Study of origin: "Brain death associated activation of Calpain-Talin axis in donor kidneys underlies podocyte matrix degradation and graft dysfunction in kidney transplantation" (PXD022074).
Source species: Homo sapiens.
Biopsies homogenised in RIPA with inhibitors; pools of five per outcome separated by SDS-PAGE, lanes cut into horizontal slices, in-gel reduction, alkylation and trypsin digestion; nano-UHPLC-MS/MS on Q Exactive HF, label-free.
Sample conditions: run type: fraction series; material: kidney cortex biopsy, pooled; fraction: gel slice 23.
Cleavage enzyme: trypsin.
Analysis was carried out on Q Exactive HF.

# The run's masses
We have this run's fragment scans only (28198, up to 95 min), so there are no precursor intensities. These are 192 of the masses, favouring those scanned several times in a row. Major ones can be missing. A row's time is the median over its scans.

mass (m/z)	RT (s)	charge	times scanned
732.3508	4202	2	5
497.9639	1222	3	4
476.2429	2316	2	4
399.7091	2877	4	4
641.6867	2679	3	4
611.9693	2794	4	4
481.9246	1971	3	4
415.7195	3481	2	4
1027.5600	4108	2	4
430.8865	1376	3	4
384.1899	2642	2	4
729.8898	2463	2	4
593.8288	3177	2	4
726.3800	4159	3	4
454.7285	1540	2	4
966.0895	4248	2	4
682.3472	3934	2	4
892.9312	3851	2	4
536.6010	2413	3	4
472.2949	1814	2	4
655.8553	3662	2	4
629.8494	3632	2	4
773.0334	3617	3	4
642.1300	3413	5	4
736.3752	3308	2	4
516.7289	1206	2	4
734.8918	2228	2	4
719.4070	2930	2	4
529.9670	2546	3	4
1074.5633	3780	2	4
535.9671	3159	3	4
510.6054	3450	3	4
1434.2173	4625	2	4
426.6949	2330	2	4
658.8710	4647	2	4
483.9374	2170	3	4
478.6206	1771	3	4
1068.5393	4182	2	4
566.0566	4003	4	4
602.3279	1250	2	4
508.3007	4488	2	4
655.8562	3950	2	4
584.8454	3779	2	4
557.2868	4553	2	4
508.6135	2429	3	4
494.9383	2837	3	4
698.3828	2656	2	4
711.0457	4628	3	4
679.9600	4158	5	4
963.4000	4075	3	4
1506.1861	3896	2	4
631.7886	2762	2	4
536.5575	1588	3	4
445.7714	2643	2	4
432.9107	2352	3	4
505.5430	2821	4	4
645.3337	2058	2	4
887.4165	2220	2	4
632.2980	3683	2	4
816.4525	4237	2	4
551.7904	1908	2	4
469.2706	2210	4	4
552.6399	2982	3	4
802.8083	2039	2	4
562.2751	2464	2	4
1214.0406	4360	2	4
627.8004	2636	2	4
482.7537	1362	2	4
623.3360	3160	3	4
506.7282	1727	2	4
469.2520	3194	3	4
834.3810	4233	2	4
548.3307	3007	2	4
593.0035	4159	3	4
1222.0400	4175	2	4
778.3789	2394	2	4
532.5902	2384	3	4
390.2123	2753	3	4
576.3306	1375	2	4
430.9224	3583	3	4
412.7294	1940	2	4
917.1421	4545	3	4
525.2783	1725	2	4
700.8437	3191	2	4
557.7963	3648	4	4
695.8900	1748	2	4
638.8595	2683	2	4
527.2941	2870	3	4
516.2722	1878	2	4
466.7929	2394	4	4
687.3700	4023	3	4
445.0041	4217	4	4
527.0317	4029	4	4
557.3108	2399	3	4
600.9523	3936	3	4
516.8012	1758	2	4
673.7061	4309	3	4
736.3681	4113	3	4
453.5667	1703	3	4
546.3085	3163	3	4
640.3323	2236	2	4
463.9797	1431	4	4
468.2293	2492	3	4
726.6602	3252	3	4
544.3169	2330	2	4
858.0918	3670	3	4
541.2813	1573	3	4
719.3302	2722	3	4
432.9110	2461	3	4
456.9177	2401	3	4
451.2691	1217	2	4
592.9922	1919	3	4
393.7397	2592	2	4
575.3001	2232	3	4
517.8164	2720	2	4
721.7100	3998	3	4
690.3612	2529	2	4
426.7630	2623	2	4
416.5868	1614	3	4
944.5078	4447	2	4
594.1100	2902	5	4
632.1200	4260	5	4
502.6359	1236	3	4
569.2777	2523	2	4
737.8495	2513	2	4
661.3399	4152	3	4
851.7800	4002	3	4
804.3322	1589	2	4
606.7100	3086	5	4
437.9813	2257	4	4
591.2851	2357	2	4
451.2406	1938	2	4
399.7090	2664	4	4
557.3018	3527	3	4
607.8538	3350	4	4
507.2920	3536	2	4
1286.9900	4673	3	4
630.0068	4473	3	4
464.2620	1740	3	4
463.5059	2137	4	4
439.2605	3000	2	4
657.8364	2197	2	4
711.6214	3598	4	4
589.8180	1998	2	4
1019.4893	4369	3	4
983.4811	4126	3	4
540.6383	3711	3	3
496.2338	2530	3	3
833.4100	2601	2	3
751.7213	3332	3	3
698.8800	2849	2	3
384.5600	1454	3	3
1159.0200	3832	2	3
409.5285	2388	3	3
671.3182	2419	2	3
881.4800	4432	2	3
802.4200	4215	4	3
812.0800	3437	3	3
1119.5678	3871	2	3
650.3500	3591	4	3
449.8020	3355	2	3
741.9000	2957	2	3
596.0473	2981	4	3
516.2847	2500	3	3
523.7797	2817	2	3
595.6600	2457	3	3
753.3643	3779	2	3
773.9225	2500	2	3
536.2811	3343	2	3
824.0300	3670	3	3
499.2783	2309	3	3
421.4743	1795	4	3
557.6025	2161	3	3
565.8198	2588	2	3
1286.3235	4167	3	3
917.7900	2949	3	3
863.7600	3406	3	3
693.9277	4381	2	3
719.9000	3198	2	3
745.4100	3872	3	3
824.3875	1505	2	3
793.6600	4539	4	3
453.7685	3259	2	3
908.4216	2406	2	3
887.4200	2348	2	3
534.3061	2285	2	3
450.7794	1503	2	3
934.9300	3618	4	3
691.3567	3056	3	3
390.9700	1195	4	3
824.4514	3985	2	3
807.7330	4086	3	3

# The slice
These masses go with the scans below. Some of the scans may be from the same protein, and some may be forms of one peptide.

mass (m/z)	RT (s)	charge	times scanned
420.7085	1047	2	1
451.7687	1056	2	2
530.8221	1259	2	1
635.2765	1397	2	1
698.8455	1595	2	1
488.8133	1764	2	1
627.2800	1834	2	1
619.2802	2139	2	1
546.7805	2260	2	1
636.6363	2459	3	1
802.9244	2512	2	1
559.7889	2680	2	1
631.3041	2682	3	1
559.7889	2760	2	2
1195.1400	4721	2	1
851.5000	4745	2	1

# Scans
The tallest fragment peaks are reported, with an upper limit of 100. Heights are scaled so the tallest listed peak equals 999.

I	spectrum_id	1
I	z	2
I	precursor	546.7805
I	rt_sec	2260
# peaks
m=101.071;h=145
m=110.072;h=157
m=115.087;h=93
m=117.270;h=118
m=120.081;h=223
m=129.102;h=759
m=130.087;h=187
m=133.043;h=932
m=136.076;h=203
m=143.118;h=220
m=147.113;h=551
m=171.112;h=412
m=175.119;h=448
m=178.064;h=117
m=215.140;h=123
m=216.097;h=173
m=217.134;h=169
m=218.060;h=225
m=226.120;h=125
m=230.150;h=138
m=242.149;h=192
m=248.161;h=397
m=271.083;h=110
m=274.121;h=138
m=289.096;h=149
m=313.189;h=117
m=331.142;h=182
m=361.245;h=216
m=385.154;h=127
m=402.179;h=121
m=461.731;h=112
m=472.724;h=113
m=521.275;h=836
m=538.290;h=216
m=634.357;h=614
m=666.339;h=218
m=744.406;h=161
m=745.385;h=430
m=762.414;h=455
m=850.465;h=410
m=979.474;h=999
Assignment: LGC[Carbamidomethyl]QIC[Carbamidomethyl]LTK
Confidence: very high, 99%
Lower-ranked matches: nothing close
From: Adrenodoxin, mitochondrial (FDX1, P10109)
Fragment annotation: [(147.113, "y_1+"), (248.161, "y_2+"), (361.245, "y_3+"), (521.275, "y_4+"), (634.357, "y_5+"), (762.414, "y_6+"), (461.731, "y_7++"), (979.474, "y_8+"), (171.112, "b_2+"), (331.142, "b_3+"), (129.102, "y_1-H2O+"), (130.087, "y_1-NH3+"), (230.150, "y_2-H2O+"), (744.406, "y_6-H2O+"), (745.385, "y_6-NH3+"), (143.118, "a_2+"), (215.140, "internal LT"), (218.060, "internal GC[Carbamidomethyl]"), (242.149, "internal QI"), (274.121, "internal IC[Carbamidomethyl]"), (289.096, "internal C[Carbamidomethyl]Q"), (402.179, "internal C[Carbamidomethyl]QI"), (101.071, "Imm-Q"), (133.043, "Imm-C(cam)")]

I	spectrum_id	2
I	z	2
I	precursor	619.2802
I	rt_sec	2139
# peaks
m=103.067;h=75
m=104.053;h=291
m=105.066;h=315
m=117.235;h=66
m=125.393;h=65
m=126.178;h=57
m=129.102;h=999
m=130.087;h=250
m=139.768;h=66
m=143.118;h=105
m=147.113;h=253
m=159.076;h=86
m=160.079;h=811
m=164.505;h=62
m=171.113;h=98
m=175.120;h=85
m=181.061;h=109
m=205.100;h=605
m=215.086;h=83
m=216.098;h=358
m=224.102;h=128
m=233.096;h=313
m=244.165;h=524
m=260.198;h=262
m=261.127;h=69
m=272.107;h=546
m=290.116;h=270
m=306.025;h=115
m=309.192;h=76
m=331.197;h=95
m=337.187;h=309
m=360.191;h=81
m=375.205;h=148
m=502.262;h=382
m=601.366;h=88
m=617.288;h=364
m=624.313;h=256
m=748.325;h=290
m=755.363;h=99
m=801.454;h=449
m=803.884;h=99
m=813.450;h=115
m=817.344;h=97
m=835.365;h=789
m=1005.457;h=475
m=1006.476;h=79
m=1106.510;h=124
Assignment: MTGLSMDGGGSPK
Confidence: very high, 99%
Lower-ranked matches: nothing close
From: Sodium/potassium-transporting ATPase subunit gamma (FXYD2, P54710)
Fragment annotation: [(147.113, "y_1+"), (244.165, "y_2+"), (331.197, "y_3+"), (502.262, "y_6+"), (617.288, "y_7+"), (748.325, "y_8+"), (835.365, "y_9+"), (1005.457, "y_11+"), (1106.510, "y_12+"), (233.096, "b_2+"), (290.116, "b_3+"), (129.102, "y_1-H2O+"), (130.087, "y_1-NH3+"), (817.344, "y_9-H2O+"), (215.086, "b_2-H2O+"), (272.107, "b_3-H2O+"), (205.100, "a_2+"), (143.118, "internal GL-CO"), (159.076, "internal TG"), (171.113, "internal GL"), (104.053, "Imm-M")]

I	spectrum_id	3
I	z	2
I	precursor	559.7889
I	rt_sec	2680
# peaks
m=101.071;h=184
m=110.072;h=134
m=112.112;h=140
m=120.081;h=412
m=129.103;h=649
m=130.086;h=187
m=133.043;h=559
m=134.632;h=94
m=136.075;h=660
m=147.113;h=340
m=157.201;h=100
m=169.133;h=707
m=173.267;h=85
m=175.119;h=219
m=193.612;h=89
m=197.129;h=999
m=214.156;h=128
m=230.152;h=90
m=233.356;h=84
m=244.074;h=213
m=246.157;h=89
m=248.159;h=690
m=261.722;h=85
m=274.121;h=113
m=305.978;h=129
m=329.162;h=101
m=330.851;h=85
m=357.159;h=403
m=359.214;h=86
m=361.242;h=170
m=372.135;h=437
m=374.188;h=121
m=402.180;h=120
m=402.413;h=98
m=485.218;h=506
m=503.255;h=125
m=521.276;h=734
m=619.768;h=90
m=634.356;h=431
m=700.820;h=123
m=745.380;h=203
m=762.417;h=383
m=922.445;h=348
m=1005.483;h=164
Assignment: unidentified

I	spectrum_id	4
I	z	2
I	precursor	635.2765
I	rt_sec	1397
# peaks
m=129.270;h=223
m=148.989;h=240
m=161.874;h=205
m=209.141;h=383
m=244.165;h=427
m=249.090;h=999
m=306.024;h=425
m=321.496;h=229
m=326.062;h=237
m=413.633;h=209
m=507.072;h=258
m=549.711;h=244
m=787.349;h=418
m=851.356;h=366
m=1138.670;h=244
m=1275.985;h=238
Assignment: M[Oxidation]TGLSM[Oxidation]DGGGSPK
Confidence: high, 90%
Lower-ranked matches: nothing close
From: Sodium/potassium-transporting ATPase subunit gamma (FXYD2, P54710)
Fragment annotation: [(244.165, "y_2+"), (851.356, "y_9+"), (249.090, "b_2+")]

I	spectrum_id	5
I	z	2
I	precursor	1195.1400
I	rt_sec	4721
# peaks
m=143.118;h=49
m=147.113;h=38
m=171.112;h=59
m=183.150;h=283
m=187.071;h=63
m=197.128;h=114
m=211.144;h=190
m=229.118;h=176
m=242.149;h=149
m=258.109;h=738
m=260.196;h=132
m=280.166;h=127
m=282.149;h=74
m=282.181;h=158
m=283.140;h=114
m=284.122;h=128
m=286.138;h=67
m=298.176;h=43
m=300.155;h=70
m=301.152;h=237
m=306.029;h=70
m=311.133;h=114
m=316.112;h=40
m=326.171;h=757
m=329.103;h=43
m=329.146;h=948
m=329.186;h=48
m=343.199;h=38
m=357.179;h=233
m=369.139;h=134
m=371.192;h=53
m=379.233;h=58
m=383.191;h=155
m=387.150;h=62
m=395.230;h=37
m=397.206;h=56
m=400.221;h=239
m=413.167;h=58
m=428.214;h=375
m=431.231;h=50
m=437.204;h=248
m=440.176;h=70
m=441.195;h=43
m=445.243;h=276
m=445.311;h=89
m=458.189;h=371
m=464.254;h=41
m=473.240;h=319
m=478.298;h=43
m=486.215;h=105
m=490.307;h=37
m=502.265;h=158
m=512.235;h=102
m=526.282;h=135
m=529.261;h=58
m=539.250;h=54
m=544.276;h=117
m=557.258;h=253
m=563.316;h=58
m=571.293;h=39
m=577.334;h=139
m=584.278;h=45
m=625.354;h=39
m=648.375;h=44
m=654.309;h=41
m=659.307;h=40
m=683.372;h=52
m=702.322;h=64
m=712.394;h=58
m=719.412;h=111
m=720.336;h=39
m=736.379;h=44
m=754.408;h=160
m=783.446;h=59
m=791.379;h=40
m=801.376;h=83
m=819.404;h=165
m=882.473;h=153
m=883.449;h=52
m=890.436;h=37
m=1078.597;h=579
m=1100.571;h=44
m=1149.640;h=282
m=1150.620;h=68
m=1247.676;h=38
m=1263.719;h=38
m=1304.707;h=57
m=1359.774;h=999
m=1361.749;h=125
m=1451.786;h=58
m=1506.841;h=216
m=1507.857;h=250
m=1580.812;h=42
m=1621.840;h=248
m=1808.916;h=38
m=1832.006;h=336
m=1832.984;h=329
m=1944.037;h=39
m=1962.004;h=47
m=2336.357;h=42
Assignment: [Acetyl]-AAPLSVEVEFGGGAELLFDGIKK
Confidence: high, 90%
Lower-ranked matches: nothing close
From: Ubiquitin-related modifier 1 (URM1, Q9BTM9)
Fragment annotation: [(147.113, "y_1+"), (445.311, "y_4+"), (1247.676, "y_12+"), (1304.707, "y_13+"), (1451.786, "y_14+"), (1580.812, "y_15+"), (1808.916, "y_17+"), (282.149, "b_3+"), (395.230, "b_4+"), (464.254, "b_5-H2O+"), (563.316, "b_6-H2O+")]

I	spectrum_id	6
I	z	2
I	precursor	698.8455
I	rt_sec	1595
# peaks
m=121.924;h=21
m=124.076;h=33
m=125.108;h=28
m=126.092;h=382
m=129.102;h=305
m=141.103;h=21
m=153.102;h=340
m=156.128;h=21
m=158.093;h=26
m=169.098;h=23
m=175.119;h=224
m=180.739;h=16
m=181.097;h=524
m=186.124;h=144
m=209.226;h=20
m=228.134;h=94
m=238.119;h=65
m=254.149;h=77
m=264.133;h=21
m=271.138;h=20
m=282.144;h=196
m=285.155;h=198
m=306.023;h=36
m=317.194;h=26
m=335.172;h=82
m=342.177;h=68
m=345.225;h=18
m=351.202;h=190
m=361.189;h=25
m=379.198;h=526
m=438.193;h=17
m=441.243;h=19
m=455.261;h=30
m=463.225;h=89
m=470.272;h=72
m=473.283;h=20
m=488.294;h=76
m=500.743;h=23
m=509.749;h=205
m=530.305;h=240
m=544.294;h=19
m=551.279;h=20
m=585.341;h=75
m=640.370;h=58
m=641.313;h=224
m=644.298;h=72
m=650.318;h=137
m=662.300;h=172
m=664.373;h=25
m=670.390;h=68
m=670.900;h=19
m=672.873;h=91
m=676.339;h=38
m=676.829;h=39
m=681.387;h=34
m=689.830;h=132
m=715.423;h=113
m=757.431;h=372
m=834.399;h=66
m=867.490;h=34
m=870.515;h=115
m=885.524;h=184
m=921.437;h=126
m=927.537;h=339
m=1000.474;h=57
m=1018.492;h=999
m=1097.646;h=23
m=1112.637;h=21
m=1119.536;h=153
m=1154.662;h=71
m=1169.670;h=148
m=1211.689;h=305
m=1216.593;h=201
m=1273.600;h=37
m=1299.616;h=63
Assignment: [Delta:H(2)C(2)]-PGPTPSGTNVGSSGR
Confidence: high, 85%
Lower-ranked matches: nothing close
From: Protein transport protein Sec61 subunit beta (SEC61B, P60468)
Fragment annotation: [(175.119, "y_1+"), (463.225, "y_5+"), (676.339, "y_7+"), (834.399, "y_9+"), (921.437, "y_10+"), (1018.492, "y_11+"), (509.749, "y_11++"), (1119.536, "y_12+"), (1216.593, "y_13+"), (1273.600, "y_14+"), (124.076, "b_1+"), (181.097, "b_2+"), (379.198, "b_4+"), (158.093, "y_1-NH3+"), (1000.474, "y_11-H2O+"), (500.743, "y_11-H2O++"), (361.189, "b_4-H2O+"), (153.102, "a_2+"), (351.202, "a_4+"), (271.138, "internal NVG")]

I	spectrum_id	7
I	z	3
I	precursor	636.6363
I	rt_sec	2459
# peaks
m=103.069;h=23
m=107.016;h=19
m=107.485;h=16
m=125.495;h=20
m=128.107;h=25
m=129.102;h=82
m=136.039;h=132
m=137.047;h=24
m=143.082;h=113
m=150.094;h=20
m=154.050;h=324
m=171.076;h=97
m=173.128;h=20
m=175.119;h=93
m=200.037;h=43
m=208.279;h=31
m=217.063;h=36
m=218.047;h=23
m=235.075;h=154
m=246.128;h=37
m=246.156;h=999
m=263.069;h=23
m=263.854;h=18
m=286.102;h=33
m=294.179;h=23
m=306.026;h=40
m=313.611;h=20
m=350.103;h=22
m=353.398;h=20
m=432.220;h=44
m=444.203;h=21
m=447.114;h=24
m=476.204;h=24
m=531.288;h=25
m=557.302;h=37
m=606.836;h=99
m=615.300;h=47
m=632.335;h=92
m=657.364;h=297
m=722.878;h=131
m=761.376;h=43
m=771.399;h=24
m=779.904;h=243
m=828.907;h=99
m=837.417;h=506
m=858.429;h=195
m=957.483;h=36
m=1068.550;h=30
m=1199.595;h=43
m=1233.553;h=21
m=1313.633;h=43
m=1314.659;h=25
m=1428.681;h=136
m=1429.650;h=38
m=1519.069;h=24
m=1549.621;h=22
Assignment: SM[Oxidation]DNMTVRVPETVADAR
Confidence: very high, 99%
Lower-ranked matches: nothing close
From: Adrenodoxin, mitochondrial (FDX1, P10109)
Fragment annotation: [(175.119, "y_1+"), (246.156, "y_2+"), (432.220, "y_4+"), (531.288, "y_5+"), (632.335, "y_6+"), (761.376, "y_7+"), (858.429, "y_8+"), (557.302, "y_10++"), (606.836, "y_11++"), (657.364, "y_12++"), (722.878, "y_13++"), (779.904, "y_14++"), (837.417, "y_15++"), (235.075, "b_2+"), (350.103, "b_3+"), (476.204, "b_8++"), (828.907, "y_15-NH3++"), (171.076, "b_2-CH4SO+"), (217.063, "b_2-H2O+"), (286.102, "b_3-CH4SO+"), (447.114, "b_4-NH3+"), (615.300, "prec-CH4SO+++"), (263.069, "internal M[Oxidation]D")]

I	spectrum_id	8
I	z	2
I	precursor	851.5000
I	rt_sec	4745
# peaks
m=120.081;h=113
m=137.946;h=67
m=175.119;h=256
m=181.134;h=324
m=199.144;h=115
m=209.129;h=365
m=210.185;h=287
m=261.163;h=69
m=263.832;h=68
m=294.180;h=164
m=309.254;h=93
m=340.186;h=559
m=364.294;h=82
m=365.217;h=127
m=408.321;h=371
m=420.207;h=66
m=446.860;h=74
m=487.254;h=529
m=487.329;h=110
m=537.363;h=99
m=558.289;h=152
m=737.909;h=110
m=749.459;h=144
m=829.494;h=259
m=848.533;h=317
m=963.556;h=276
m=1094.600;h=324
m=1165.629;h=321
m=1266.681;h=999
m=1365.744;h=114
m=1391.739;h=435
Assignment: not identified

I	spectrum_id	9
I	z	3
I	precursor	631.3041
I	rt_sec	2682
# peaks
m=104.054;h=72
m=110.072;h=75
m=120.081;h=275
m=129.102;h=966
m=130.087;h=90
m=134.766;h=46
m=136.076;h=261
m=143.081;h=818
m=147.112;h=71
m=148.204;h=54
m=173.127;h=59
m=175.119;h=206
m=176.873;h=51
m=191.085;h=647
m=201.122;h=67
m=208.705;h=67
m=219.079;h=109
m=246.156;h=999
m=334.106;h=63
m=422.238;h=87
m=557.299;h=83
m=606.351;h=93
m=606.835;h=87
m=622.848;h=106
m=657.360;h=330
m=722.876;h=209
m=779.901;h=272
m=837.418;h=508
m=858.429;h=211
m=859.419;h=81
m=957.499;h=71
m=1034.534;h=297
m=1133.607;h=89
Compared with scan 7, this peptide measures about 16.00 Da lighter. Shared peaks include scan 7's y_2+, y_8+, y_10++, y_11++, y_12++, y_13++, y_14++ and y_15++. Shifted by that mass: that scan's b_2+ to 219.079, b_3+ to 334.106.
Assignment: SMDNMTVRVPETVADAR
Confidence: very high, 99%
Lower-ranked matches: nothing close
From: Adrenodoxin, mitochondrial (FDX1, P10109)
Fragment annotation: [(175.119, "y_1+"), (246.156, "y_2+"), (858.429, "y_8+"), (957.499, "y_9+"), (557.299, "y_10++"), (606.835, "y_11++"), (657.360, "y_12++"), (722.876, "y_13++"), (779.901, "y_14++"), (837.418, "y_15++"), (219.079, "b_2+"), (334.106, "b_3+"), (191.085, "a_2+"), (173.127, "internal TV-CO"), (201.122, "internal TV"), (104.054, "Imm-M")]

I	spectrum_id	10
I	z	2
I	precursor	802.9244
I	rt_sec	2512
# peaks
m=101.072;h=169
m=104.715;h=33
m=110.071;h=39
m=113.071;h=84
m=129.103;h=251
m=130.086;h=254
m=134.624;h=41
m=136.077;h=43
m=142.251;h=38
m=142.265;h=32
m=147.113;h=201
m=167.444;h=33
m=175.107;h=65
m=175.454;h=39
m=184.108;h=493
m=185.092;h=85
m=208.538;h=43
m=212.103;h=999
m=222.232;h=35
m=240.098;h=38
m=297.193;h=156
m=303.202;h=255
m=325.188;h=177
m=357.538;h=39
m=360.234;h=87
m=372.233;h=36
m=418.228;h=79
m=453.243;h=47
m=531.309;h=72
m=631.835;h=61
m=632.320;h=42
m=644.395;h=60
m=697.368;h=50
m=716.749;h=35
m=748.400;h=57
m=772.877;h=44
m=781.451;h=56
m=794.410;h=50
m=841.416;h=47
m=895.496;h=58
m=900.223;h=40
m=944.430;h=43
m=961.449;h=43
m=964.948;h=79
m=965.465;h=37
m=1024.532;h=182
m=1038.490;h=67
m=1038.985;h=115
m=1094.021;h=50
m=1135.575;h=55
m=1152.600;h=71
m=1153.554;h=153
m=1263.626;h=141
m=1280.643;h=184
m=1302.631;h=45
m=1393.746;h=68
Assignment: [Delta:H(2)C(2)]-NALQQENHIIDGVK
Confidence: high, 85%
Lower-ranked matches: nothing close
From: SRA stem-loop-interacting RNA-binding protein, mitochondrial (SLIRP, Q9GZT3)
Fragment annotation: [(147.113, "y_1+"), (303.202, "y_3+"), (418.228, "y_4+"), (531.309, "y_5+"), (644.395, "y_6+"), (781.451, "y_7+"), (895.496, "y_8+"), (1024.532, "y_9+"), (1152.600, "y_10+"), (1280.643, "y_11+"), (1393.746, "y_12+"), (697.368, "y_12++"), (212.103, "b_2+"), (325.188, "b_3+"), (453.243, "b_4+"), (961.449, "b_8+"), (1302.631, "b_11+"), (129.103, "y_1-H2O+"), (130.086, "y_1-NH3+"), (1135.575, "y_10-NH3+"), (1263.626, "y_11-NH3+"), (631.835, "y_11-H2O++"), (632.320, "y_11-NH3++"), (944.430, "b_8-NH3+"), (113.071, "a_1+"), (184.108, "a_2+"), (297.193, "a_3+"), (794.410, "prec-NH3++"), (101.072, "Imm-Q"), (110.071, "Imm-H")]

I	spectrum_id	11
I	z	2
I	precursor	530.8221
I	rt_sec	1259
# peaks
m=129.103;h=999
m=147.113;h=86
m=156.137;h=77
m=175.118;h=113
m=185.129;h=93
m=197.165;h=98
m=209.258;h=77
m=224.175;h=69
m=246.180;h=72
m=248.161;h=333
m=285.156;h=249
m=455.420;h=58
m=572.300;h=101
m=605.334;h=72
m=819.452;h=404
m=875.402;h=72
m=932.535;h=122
Assignment: KITINKDTK
Confidence: very high, 99%
Lower-ranked matches: nothing close
From: DNA-directed RNA polymerase II subunit RPB11-a (POLR2J, P52435) (or a close relative)
Fragment annotation: [(147.113, "y_1+"), (248.161, "y_2+"), (605.334, "y_5+"), (819.452, "y_7+"), (932.535, "y_8+"), (129.103, "y_1-H2O+"), (224.175, "b_2-H2O+")]

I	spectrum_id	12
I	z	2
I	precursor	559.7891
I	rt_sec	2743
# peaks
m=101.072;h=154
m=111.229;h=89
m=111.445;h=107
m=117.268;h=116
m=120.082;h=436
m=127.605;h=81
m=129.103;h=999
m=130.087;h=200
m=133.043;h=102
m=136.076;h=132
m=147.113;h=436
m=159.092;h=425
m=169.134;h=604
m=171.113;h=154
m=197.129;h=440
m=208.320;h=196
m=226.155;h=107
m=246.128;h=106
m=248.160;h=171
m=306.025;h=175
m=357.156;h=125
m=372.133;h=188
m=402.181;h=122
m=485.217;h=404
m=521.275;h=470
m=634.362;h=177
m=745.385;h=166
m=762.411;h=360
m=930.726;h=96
Compared with scan 1, the neutral mass is about 26.02 Da heavier. Recurring here: scan 1's y_1+, y_2+, y_4+, y_5+ and y_6+. Moved by the same mass: that scan's b_2+ to 197.129, b_3+ to 357.156.
Assignment: [Delta:H(2)C(2)]-LGC[Carbamidomethyl]QIC[Carbamidomethyl]LTK
Confidence: high, 90%
Lower-ranked matches: nothing close
From: Adrenodoxin, mitochondrial (FDX1, P10109)
Fragment annotation: [(147.113, "y_1+"), (248.160, "y_2+"), (521.275, "y_4+"), (634.362, "y_5+"), (762.411, "y_6+"), (197.129, "b_2+"), (357.156, "b_3+"), (485.217, "b_4+"), (129.103, "y_1-H2O+"), (130.087, "y_1-NH3+"), (745.385, "y_6-NH3+"), (169.134, "a_2+"), (402.181, "internal C[Carbamidomethyl]QI"), (101.072, "Imm-Q"), (133.043, "Imm-C(cam)")]

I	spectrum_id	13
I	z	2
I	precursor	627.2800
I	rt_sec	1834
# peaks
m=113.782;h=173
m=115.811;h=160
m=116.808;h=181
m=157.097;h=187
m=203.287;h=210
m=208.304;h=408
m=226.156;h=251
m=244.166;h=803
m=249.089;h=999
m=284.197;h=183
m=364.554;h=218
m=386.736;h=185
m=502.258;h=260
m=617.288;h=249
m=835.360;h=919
Compared with scan 4, the neutral mass is about 15.99 Da lighter. Shared peaks include that scan's b_2+ and y_2+. Shifted by that mass: scan 4's y_9+ to 835.360.
Assignment: M[Oxidation]TGLSMDGGGSPK
Confidence: high, 90%
Lower-ranked matches: nothing close
From: Sodium/potassium-transporting ATPase subunit gamma (FXYD2, P54710)
Fragment annotation: [(244.166, "y_2+"), (502.258, "y_6+"), (617.288, "y_7+"), (835.360, "y_9+"), (249.089, "b_2+"), (226.156, "y_2-H2O+")]

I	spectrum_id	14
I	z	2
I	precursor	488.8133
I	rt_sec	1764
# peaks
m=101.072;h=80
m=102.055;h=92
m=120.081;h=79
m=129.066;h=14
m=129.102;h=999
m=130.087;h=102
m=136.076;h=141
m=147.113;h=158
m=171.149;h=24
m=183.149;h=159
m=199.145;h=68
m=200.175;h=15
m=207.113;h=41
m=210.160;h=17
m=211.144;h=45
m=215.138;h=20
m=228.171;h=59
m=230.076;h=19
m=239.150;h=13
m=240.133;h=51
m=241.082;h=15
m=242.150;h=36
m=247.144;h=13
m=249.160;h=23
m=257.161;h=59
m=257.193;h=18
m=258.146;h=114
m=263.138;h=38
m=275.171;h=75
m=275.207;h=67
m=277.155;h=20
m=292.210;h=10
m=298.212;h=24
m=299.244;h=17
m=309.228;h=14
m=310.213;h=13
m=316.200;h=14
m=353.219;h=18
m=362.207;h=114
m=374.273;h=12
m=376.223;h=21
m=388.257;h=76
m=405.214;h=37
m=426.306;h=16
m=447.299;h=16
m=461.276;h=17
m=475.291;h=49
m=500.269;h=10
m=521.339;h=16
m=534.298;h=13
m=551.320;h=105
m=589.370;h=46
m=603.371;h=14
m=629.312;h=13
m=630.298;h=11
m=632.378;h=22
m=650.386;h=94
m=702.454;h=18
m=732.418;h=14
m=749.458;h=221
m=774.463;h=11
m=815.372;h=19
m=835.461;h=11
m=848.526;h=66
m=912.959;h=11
Assignment: KVVVYLQK
Confidence: very high, 99%
Lower-ranked matches: nothing close
From: Dipeptidyl peptidase 1 (CTSC, P53634)
Fragment annotation: [(147.113, "y_1+"), (275.171, "y_2+"), (388.257, "y_3+"), (551.320, "y_4+"), (650.386, "y_5+"), (749.458, "y_6+"), (848.526, "y_7+"), (228.171, "b_2+"), (426.306, "b_4+"), (589.370, "b_5+"), (702.454, "b_6+"), (129.102, "y_1-H2O+"), (130.087, "y_1-NH3+"), (257.161, "y_2-H2O+"), (258.146, "y_2-NH3+"), (534.298, "y_4-NH3+"), (210.160, "b_2-H2O+"), (211.144, "b_2-NH3+"), (309.228, "b_3-H2O+"), (310.213, "b_3-NH3+"), (200.175, "a_2+"), (299.244, "a_3+"), (298.212, "internal VVV"), (362.207, "internal VVY"), (376.223, "internal VYL"), (405.214, "internal YLQ"), (461.276, "internal VVVY"), (475.291, "internal VVYL"), (101.072, "Imm-Q"), (136.076, "Imm-Y")]

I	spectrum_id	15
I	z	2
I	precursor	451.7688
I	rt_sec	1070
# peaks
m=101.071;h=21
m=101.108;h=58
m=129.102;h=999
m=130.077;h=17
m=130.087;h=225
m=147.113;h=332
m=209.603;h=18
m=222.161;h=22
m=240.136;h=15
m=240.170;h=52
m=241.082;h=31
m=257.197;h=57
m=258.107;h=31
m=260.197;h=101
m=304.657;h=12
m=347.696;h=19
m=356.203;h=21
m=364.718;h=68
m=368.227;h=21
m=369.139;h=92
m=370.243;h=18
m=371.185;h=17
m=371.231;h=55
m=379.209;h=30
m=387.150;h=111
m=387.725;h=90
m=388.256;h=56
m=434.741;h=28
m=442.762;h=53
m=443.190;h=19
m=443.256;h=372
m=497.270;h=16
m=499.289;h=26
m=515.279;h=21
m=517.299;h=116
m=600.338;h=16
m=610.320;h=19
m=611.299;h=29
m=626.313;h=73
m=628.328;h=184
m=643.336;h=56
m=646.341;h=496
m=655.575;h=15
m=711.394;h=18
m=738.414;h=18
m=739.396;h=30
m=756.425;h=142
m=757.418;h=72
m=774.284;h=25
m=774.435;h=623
Assignment: KKEEQLK
Confidence: very high, 99%
Lower-ranked matches: nothing close
From: Splicing factor 3B subunit 6 (SF3B6, Q9Y3B4)
Fragment annotation: [(147.113, "y_1+"), (260.197, "y_2+"), (388.256, "y_3+"), (517.299, "y_4+"), (646.341, "y_5+"), (774.435, "y_6+"), (387.725, "y_6++"), (257.197, "b_2+"), (515.279, "b_4+"), (643.336, "b_5+"), (756.425, "b_6+"), (129.102, "y_1-H2O+"), (130.087, "y_1-NH3+"), (370.243, "y_3-H2O+"), (371.231, "y_3-NH3+"), (499.289, "y_4-H2O+"), (628.328, "y_5-H2O+"), (379.209, "y_6-NH3++"), (240.170, "b_2-NH3+"), (368.227, "b_3-H2O+"), (497.270, "b_4-H2O+"), (626.313, "b_5-NH3+"), (738.414, "b_6-H2O+"), (739.396, "b_6-NH3+"), (101.108, "a_1+"), (442.762, "prec-H2O++"), (443.256, "prec-NH3++"), (258.107, "internal EQ"), (369.139, "internal EEQ-H2O"), (387.150, "internal EEQ"), (101.071, "Imm-Q")]

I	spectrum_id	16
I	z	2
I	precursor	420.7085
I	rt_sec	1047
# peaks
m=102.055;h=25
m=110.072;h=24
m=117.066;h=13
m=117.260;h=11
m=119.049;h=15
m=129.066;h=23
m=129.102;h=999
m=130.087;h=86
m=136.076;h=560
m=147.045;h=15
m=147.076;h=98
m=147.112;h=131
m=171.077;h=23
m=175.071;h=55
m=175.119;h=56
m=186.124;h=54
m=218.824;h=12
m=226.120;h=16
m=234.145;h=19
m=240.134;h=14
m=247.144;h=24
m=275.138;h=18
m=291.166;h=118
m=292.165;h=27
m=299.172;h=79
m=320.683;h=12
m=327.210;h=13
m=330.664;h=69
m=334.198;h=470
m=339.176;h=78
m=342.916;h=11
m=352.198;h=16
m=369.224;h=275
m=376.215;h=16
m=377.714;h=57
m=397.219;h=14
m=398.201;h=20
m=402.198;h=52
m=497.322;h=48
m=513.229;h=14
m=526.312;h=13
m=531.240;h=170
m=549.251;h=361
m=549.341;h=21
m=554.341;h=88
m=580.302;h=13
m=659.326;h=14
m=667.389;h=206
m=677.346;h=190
Assignment: YKEEGSK
Confidence: very high, 98%
Lower-ranked matches: nothing close
From: Dipeptidyl peptidase 1 (CTSC, P53634)
Fragment annotation: [(147.112, "y_1+"), (234.145, "y_2+"), (291.166, "y_3+"), (549.251, "y_5+"), (677.346, "y_6+"), (339.176, "y_6++"), (292.165, "b_2+"), (129.102, "y_1-H2O+"), (130.087, "y_1-NH3+"), (402.198, "y_4-H2O+"), (531.240, "y_5-H2O+"), (330.664, "y_6-NH3++"), (275.138, "b_2-NH3+"), (102.055, "Imm-E"), (136.076, "Imm-Y")]

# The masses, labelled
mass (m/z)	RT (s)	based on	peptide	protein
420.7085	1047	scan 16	YKEEGSK	CTSC
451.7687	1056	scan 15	KKEEQLK	SF3B6
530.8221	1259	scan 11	KITINKDTK	POLR2J (or a close relative)
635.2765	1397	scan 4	M[Oxidation]TGLSM[Oxidation]DGGGSPK	FXYD2
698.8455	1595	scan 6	[Delta:H(2)C(2)]-PGPTPSGTNVGSSGR	SEC61B
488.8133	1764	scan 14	KVVVYLQK	CTSC
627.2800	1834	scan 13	M[Oxidation]TGLSMDGGGSPK	FXYD2
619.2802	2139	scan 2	MTGLSMDGGGSPK	FXYD2
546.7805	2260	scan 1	LGC[Carbamidomethyl]QIC[Carbamidomethyl]LTK	FDX1
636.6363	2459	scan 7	SM[Oxidation]DNMTVRVPETVADAR	FDX1
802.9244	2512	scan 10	[Delta:H(2)C(2)]-NALQQENHIIDGVK	SLIRP
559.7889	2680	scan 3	unknown	-
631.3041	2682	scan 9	SMDNMTVRVPETVADAR	FDX1
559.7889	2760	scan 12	[Delta:H(2)C(2)]-LGC[Carbamidomethyl]QIC[Carbamidomethyl]LTK	FDX1
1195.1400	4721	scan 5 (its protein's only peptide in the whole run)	[Acetyl]-AAPLSVEVEFGGGAELLFDGIKK	URM1 (rests on one peptide)
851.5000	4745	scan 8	unknown	-

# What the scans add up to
- Scans 1, 7, 9 and 12: 2 peptides of Adrenodoxin, mitochondrial (FDX1, P10109). These scans cover residues 150-175 of its 184 residues.
- Scans 14 and 16: 2 peptides of Dipeptidyl peptidase 1 (CTSC, P53634). These scans cover residues 63-70 and 107-113 of its 463 residues.